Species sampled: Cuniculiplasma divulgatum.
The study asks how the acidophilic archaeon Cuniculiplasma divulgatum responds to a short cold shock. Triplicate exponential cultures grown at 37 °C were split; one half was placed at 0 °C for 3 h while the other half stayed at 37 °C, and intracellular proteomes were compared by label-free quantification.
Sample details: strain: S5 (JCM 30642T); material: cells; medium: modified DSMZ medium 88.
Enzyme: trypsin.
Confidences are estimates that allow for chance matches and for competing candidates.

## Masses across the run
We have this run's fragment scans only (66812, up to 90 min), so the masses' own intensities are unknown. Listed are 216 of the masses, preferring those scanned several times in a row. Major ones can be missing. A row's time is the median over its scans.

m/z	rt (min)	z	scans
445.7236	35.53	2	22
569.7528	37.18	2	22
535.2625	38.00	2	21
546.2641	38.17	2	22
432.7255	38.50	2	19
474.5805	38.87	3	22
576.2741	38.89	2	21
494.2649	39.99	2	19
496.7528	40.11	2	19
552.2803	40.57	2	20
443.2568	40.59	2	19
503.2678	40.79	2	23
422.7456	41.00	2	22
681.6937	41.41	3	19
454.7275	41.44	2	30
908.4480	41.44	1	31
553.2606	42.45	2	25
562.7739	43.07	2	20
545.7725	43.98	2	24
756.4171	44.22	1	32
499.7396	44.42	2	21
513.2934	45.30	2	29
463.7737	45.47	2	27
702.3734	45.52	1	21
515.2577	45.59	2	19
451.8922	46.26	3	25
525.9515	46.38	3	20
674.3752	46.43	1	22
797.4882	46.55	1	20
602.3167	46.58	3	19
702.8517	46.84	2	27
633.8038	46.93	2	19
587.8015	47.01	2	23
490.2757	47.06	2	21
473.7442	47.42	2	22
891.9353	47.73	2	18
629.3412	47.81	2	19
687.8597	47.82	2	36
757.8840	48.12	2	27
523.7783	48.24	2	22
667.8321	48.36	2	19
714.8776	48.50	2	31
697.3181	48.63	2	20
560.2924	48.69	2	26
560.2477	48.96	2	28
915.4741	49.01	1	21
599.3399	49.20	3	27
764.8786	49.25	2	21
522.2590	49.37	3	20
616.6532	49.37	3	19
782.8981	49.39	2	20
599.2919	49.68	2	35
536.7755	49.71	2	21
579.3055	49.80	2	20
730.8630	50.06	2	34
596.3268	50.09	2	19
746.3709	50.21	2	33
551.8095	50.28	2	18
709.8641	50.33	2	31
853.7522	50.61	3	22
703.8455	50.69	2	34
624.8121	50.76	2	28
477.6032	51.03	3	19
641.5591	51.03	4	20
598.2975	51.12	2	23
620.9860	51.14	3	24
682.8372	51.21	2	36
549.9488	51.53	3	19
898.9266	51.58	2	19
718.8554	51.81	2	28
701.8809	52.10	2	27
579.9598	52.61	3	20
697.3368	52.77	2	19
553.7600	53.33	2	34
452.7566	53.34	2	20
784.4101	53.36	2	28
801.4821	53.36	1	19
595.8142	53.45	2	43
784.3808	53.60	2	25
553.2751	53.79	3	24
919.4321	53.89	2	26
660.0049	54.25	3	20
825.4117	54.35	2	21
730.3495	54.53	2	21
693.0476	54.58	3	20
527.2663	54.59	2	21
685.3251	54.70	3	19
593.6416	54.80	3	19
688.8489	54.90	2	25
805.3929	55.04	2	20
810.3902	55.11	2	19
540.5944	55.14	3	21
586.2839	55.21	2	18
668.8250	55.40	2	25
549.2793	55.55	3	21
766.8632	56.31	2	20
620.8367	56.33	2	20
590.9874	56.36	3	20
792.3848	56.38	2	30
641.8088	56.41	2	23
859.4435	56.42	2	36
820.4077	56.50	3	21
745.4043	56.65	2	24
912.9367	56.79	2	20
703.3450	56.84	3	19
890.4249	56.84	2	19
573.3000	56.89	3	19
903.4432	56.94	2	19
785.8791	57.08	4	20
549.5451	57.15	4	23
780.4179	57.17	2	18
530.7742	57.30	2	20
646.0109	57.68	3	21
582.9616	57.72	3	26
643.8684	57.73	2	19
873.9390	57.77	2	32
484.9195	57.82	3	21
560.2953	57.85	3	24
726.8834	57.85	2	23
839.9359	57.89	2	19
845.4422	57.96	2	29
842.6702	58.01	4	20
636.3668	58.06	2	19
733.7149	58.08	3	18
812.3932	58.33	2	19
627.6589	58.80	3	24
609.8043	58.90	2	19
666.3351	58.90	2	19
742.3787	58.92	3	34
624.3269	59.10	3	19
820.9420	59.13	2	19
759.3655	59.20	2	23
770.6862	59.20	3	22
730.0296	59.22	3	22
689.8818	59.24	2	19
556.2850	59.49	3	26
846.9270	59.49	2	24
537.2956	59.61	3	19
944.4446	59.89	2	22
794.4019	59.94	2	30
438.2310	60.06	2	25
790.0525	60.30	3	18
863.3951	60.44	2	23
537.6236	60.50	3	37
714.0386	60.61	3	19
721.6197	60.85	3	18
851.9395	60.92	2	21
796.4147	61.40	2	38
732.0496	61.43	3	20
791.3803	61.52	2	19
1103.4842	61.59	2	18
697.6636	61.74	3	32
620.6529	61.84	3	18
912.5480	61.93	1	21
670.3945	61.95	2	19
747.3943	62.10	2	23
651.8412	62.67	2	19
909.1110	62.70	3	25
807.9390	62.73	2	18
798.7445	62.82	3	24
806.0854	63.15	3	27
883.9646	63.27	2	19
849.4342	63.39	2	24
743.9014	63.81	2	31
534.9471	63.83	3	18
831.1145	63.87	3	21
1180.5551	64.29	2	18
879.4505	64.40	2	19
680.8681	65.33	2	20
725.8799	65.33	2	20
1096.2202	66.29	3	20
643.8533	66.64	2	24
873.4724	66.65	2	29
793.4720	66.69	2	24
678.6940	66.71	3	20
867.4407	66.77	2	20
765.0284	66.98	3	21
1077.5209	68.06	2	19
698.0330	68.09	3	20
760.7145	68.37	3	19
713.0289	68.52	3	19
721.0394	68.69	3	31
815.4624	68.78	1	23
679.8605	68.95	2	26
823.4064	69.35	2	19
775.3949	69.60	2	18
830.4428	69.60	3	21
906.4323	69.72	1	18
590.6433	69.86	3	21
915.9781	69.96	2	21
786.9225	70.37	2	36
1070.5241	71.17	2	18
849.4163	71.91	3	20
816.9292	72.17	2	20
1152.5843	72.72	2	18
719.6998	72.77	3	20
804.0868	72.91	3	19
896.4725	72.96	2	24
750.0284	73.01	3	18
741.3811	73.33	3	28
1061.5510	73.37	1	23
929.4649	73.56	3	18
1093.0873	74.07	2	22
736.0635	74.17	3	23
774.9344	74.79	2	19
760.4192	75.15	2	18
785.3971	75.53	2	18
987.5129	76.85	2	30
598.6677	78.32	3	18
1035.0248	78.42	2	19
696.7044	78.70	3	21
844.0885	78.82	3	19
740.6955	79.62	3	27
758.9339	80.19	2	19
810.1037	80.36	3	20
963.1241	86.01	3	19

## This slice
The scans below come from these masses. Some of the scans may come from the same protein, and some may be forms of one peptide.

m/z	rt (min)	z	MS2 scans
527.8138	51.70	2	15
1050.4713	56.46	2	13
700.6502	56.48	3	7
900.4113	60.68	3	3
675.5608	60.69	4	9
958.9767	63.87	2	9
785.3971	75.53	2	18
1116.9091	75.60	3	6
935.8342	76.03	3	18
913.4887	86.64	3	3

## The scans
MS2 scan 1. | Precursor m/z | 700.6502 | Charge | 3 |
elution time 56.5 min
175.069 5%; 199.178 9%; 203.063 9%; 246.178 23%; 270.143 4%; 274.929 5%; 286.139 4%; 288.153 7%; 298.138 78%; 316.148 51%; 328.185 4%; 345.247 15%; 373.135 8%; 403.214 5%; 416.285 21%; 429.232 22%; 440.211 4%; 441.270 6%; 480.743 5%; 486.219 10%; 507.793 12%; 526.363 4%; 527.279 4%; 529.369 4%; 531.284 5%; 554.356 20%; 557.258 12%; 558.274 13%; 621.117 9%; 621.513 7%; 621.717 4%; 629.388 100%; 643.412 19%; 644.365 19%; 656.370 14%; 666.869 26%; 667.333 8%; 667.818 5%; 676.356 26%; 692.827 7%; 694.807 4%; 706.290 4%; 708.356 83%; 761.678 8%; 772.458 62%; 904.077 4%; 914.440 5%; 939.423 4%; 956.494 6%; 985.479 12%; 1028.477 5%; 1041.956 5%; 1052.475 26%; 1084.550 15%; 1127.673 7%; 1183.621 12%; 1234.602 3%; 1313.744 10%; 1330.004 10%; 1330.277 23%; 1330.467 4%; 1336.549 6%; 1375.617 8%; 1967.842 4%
First choice: MDVTNSSMYDGPTGLGEAVR
Conf.: uncertain, 60%
Competing matches: none close
Annotation:
  644.365 y6
  531.284 y5
  527.279 y11-H2O++
  1234.602 y12

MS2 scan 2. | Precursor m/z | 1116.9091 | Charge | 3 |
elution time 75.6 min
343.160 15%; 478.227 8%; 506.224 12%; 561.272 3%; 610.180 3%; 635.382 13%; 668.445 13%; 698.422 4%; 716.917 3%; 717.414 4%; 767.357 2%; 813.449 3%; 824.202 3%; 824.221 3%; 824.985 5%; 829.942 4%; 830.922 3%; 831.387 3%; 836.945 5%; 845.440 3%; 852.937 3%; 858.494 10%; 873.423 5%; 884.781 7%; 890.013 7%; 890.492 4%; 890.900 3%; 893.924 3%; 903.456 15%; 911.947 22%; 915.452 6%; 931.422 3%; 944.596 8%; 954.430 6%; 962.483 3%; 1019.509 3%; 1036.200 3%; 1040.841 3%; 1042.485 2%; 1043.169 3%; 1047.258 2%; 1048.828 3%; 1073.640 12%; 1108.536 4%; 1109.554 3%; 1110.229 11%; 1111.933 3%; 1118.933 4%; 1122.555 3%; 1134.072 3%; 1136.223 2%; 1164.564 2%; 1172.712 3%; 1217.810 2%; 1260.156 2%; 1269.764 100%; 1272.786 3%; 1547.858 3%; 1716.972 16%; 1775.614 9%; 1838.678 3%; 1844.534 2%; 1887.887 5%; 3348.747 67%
First choice: LIQLIDEDTSAIITYNPSNYGTIDPGVANIK
Conf.: uncertain, 60%
Competing matches: none close
Annotation:
  911.947 y17++
  903.456 y17-NH3++
  698.422 y7
  813.449 y8
  962.483 y18++

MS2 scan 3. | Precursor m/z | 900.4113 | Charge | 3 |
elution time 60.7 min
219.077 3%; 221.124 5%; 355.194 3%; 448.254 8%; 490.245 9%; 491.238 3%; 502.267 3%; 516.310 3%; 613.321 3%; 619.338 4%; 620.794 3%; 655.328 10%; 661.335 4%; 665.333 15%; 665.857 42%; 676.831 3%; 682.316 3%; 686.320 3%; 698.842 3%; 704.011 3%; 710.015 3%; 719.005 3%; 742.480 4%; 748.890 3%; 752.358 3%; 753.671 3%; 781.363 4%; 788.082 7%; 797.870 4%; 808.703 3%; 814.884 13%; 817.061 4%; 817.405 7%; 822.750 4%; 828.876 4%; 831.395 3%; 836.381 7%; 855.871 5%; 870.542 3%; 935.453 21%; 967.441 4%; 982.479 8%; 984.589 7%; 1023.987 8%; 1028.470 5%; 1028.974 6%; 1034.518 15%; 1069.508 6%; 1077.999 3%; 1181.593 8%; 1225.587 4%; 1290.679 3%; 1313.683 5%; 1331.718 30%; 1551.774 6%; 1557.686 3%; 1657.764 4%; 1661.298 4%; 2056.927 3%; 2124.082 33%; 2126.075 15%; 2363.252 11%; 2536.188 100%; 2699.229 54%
First choice: DMINAVGNDIVANDHGAMVHEDFSK
Conf.: uncertain, 60%
Competing matches: none close
Annotation:
  2699.229 parent
  1028.974 b20-H2O++
  1028.470 y19++
  781.363 b15-H2O++
  828.876 y15++
  1077.999 y20++
  219.077 a2
  1557.686 y14
  2056.927 b20-H2O

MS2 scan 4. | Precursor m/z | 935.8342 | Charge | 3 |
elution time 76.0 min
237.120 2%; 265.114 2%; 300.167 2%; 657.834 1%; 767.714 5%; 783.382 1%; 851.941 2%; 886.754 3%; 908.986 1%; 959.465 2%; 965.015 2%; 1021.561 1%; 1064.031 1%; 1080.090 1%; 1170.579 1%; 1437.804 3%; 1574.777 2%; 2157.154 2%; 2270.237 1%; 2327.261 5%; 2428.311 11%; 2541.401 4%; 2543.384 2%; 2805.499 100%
First choice: TYITGLDILLKPYPVNEDGTINLDK
Conf.: probable, 90%
Competing matches: none close
Annotation:
  2805.499 parent
  2428.311 y22
  2327.261 y21
  2541.401 y23
  2157.154 y19
  1574.777 y14
  851.941 y15++
  657.834 y12++
  2270.237 y20
  1021.561 y18++

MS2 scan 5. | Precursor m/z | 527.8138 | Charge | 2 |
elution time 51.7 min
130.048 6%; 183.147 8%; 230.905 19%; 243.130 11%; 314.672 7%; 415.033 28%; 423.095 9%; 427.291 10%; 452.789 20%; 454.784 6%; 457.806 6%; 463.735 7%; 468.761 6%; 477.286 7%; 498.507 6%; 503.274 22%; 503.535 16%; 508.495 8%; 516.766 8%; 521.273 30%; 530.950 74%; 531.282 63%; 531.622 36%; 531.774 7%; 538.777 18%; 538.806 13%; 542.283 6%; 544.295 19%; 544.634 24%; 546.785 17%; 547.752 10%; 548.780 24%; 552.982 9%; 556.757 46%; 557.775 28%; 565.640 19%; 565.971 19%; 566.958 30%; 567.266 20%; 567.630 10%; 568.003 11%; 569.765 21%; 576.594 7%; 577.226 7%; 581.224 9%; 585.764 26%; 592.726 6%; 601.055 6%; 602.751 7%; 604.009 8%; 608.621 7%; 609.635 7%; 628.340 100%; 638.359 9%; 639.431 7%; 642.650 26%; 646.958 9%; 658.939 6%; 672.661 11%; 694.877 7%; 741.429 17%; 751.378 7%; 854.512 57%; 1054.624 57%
First choice: TVLIPENIR
Conf.: secure, 99%
Competing matches: none close
Annotation:
  628.340 y5
  531.282 y4
  854.512 y7
  1054.624 parent
  741.429 y6
  427.291 b4
  314.672 y5++
  477.286 y8++

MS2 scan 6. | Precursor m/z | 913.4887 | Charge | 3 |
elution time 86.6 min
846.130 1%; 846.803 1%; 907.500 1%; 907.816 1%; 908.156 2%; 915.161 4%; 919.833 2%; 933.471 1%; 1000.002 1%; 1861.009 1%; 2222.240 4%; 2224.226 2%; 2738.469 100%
First choice: AMSNIC[Carbamidomethyl]TNQALLAIASSAYLSILGKK
Conf.: uncertain, 60%
Competing matches: none close
Annotation:
  2738.469 parent
  2222.240 y21
  908.156 parent-NH3+++ 13C
  907.816 parent-NH3+++
  907.500 parent-H2O+++
  846.130 y24+++

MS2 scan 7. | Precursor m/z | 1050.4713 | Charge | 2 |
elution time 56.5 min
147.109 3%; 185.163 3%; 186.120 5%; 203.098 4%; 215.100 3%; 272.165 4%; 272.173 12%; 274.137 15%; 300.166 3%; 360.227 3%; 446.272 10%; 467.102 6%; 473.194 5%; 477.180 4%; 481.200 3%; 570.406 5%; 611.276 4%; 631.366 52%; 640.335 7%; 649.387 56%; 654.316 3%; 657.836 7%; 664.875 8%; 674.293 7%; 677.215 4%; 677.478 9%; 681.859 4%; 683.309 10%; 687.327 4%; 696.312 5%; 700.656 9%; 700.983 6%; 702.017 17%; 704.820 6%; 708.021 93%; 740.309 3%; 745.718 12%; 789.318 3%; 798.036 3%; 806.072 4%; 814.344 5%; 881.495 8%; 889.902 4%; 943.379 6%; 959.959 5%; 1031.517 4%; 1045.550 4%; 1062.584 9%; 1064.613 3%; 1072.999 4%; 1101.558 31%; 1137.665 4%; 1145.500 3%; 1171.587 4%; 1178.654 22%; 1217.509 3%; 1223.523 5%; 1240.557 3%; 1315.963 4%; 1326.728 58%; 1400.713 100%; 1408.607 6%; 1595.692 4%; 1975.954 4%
First choice: MDVTNSSMYDGPTGLGEAVR
Conf.: uncertain, 60%
Competing matches: none close
Annotation:
  881.495 y9-H2O

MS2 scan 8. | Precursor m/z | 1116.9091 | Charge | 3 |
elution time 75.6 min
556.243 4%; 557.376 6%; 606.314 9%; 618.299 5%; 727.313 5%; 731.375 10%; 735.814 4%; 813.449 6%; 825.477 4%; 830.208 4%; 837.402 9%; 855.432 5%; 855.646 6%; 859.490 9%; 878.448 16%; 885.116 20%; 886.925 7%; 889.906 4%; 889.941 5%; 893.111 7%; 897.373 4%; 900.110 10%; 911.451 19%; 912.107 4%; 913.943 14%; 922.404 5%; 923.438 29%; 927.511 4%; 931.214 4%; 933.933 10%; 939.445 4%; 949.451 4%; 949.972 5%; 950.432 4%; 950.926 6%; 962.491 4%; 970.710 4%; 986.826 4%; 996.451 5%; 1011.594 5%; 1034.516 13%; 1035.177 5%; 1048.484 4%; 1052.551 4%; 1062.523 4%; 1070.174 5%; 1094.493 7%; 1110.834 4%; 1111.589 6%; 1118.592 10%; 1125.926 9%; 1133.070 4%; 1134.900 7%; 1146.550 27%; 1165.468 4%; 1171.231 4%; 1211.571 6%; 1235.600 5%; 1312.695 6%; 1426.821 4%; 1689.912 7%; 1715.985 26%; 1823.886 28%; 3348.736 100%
First choice: LIQLIDEDTSAIITYNPSNYGTIDPGVANIK
Conf.: uncertain, 60%
Competing matches: none close
Annotation:
  3348.736 parent
  1689.912 b15
  813.449 y8
  1312.695 b12
  962.491 y18++
  825.477 b7

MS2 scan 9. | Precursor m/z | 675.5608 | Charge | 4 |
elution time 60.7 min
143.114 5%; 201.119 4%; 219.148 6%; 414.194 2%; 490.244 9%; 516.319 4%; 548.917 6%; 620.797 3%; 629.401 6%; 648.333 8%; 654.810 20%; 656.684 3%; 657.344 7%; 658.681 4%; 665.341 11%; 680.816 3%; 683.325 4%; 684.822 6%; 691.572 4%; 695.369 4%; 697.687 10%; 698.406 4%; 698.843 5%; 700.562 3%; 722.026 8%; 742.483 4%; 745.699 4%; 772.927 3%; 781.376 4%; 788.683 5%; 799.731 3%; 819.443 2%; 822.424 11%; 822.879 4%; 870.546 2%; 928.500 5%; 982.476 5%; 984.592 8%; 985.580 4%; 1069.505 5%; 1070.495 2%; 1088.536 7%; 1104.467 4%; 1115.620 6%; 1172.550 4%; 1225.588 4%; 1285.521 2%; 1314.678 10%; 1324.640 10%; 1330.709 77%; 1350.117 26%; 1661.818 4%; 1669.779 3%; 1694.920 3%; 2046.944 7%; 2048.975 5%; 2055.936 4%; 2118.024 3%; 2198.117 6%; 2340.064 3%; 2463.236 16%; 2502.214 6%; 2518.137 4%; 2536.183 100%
First choice: DMINAVGNDIVANDHGAMVHEDFSK
Conf.: uncertain, 60%
Competing matches: none close
Annotation:
  1350.117 parent++
  1069.505 y20-NH3++
  683.325 b7-H2O
  2055.936 y19
  2340.064 y22

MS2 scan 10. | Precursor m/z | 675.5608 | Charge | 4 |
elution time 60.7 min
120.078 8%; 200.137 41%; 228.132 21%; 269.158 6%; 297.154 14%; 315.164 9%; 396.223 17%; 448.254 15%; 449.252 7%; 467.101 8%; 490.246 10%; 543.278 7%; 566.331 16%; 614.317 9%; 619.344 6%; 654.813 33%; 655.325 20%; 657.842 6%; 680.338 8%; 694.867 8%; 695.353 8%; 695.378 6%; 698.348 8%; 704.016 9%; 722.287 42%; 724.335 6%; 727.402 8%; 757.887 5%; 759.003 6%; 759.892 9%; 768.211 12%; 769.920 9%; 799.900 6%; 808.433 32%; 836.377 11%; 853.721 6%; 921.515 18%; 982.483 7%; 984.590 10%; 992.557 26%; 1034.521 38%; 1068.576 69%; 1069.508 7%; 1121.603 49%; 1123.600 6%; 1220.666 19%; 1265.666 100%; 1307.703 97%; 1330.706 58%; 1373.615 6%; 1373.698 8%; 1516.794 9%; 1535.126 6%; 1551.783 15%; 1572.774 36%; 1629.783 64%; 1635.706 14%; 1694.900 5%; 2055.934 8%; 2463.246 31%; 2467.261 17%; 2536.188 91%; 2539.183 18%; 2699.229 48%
First choice: DMINAVGNDIVANDHGAMVHEDFSK
Conf.: uncertain, 60%
Competing matches: none close
Annotation:
  2699.229 parent
  2055.934 y19
  120.078 imm. F

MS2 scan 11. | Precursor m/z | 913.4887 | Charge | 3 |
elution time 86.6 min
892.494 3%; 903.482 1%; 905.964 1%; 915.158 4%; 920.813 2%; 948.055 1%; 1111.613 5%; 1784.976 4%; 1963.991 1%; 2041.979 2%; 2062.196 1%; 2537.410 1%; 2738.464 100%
First choice: AMSNIC[Carbamidomethyl]TNQALLAIASSAYLSILGKK
Conf.: uncertain, 60%
Competing matches: none close
Annotation:
  2738.464 parent
  1111.613 y21++
  2062.196 y20

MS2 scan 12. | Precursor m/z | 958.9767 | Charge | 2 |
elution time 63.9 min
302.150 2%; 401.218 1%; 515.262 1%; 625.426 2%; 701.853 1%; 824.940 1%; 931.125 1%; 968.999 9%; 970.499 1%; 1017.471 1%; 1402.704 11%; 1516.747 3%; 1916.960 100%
First choice: GMIVNPETTDDEIEILK
Conf.: uncertain, 60%
Competing matches: none close
Annotation:
  1916.960 parent
  1402.704 y12
  1516.747 y13
  302.150 b3
  515.262 b5
  401.218 b4
  701.853 y12++

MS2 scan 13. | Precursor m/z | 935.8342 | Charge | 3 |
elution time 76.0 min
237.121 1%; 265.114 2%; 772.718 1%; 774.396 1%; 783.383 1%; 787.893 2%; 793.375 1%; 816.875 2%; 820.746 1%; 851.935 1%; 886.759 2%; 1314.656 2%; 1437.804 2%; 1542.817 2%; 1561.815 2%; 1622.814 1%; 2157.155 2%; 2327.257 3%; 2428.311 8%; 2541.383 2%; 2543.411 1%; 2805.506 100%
The same precursor as scan 4 and at about the same time. Shared peaks include scan 4's y15++, y19, y21, y22 and y23.
First choice: TYITGLDILLKPYPVNEDGTINLDK
Conf.: probable, 90%
Competing matches: none close
Annotation:
  2805.506 parent
  2428.311 y22
  2327.257 y21
  2541.383 y23
  2157.155 y19
  1314.656 y12
  265.114 b2
  787.893 y14++
  237.121 a2
  851.935 y15++

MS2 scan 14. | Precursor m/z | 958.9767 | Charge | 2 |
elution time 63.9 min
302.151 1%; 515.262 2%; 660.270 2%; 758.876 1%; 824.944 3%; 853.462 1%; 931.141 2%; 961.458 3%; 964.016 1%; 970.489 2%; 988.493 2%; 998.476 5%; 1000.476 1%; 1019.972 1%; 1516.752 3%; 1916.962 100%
First choice: GMIVNPETTDDEIEILK
Conf.: uncertain, 60%
Competing matches: none close
Annotation:
  1916.962 parent
  1516.752 y13
  515.262 b5
  302.151 b3
  758.876 y13++

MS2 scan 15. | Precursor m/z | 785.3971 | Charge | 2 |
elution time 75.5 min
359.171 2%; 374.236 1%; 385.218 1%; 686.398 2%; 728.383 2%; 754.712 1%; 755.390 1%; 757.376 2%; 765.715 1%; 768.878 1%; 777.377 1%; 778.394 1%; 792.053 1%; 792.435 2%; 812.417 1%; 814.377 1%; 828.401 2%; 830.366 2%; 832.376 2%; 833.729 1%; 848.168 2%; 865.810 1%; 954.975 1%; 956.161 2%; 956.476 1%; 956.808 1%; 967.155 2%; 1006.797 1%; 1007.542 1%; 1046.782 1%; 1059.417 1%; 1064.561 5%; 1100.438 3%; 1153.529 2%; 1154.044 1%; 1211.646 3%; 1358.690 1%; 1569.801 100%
First choice: NPFFTDFIVDAGVK
Conf.: probable, 90%
Competing matches: none close
Annotation:
  1569.801 parent
  1064.561 y10
  1211.646 y11
  728.383 y13++
  359.171 b3
  374.236 y4
  1358.690 y12

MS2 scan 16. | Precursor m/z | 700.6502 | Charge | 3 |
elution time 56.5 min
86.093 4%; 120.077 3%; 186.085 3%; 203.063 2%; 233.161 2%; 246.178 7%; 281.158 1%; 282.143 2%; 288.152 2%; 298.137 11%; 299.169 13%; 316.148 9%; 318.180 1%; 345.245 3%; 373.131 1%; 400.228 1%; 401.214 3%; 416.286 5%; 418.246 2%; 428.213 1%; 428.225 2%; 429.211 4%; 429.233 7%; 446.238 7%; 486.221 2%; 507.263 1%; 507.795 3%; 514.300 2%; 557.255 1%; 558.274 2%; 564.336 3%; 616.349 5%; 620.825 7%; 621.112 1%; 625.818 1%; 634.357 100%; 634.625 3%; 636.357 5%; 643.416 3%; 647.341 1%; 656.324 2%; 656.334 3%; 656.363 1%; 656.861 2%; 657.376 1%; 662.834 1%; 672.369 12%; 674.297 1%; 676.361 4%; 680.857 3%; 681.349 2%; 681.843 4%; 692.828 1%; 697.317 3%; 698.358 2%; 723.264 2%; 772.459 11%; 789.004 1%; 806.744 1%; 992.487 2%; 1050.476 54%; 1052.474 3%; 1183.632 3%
First choice: MDVTNSSMYDGPTGLGEAVR
Conf.: uncertain, 60%
Competing matches: none close
Annotation:
  1050.476 parent++

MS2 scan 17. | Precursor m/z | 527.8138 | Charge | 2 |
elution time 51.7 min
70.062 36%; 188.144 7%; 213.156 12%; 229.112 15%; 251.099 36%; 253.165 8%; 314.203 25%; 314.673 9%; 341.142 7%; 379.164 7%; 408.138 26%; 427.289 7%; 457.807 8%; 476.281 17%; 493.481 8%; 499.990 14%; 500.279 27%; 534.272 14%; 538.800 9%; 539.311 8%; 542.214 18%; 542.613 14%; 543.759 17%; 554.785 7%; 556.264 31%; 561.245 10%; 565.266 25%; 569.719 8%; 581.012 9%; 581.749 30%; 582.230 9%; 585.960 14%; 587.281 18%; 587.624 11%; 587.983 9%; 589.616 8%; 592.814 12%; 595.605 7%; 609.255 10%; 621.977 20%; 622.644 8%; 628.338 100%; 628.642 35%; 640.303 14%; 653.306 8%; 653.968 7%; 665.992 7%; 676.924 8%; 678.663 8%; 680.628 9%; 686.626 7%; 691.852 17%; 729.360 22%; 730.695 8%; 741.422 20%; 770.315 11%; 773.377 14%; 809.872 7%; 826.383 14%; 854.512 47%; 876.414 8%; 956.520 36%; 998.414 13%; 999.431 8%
The same precursor as scan 5 and at about the same time. The peaks in common include that scan's b4, y5, y5++, y6 and y7.
First choice: TVLIPENIR
Conf.: probable, 90%
Competing matches: none close
Annotation:
  628.338 y5
  854.512 y7
  314.203 b3
  741.422 y6
  314.673 y5++
  341.142 internal-PEN
  427.289 b4

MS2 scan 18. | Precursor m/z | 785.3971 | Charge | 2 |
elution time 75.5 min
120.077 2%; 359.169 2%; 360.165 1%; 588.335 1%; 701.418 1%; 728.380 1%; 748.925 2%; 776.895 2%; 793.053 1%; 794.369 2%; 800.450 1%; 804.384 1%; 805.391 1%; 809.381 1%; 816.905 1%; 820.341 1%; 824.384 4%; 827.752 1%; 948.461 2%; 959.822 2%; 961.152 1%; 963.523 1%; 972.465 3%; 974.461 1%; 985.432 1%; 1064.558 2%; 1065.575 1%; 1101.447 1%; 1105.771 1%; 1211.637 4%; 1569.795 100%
Same precursor as scan 15 and at about the same time. Shared peaks include scan 15's b3, y10, y11 and y13++.
First choice: NPFFTDFIVDAGVK
Conf.: probable, 90%
Competing matches: none close
Annotation:
  1569.795 parent
  1211.637 y11
  359.169 b3
  1064.558 y10
  776.895 parent-NH3++
  588.335 y6
  728.380 y13++
  963.523 y9
  701.418 y7

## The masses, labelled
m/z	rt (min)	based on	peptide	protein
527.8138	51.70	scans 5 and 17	TVLIPENIR	Glycine dehydrogenase subunit 1 (A0A1N5T261)
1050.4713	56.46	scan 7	MDVTNSSMYDGPTGLGEAVR (uncertain)	Glycine dehydrogenase subunit 1 (A0A1N5T261), if the peptide is right
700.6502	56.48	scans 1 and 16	MDVTNSSMYDGPTGLGEAVR (uncertain)	Glycine dehydrogenase subunit 1 (A0A1N5T261), if the peptide is right
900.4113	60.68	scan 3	DMINAVGNDIVANDHGAMVHEDFSK (uncertain)	eif6, if the peptide is right
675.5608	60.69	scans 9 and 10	DMINAVGNDIVANDHGAMVHEDFSK (uncertain)	eif6, if the peptide is right
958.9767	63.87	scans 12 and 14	GMIVNPETTDDEIEILK (uncertain)	eif6, if the peptide is right
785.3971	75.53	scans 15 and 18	NPFFTDFIVDAGVK	Glycine dehydrogenase subunit 1 (A0A1N5T261)
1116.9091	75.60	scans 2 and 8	LIQLIDEDTSAIITYNPSNYGTIDPGVANIK (uncertain)	Glycine dehydrogenase subunit 1 (A0A1N5T261), if the peptide is right
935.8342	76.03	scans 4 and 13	TYITGLDILLKPYPVNEDGTINLDK	Glycine dehydrogenase subunit 1 (A0A1N5T261)
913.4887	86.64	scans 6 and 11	AMSNIC[Carbamidomethyl]TNQALLAIASSAYLSILGKK (uncertain)	Glycine dehydrogenase subunit 1 (A0A1N5T261), if the peptide is right

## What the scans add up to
- Scans 4, 5, 13, 15, 17 and 18: 3 peptides of Glycine dehydrogenase subunit 1 (CPM_0410, A0A1N5T261). These scans cover residues 153-161, 170-194 and 378-391 of its 448 residues. Scans 1, 2, 6, 7, 8, 11 and 16 may belong here too.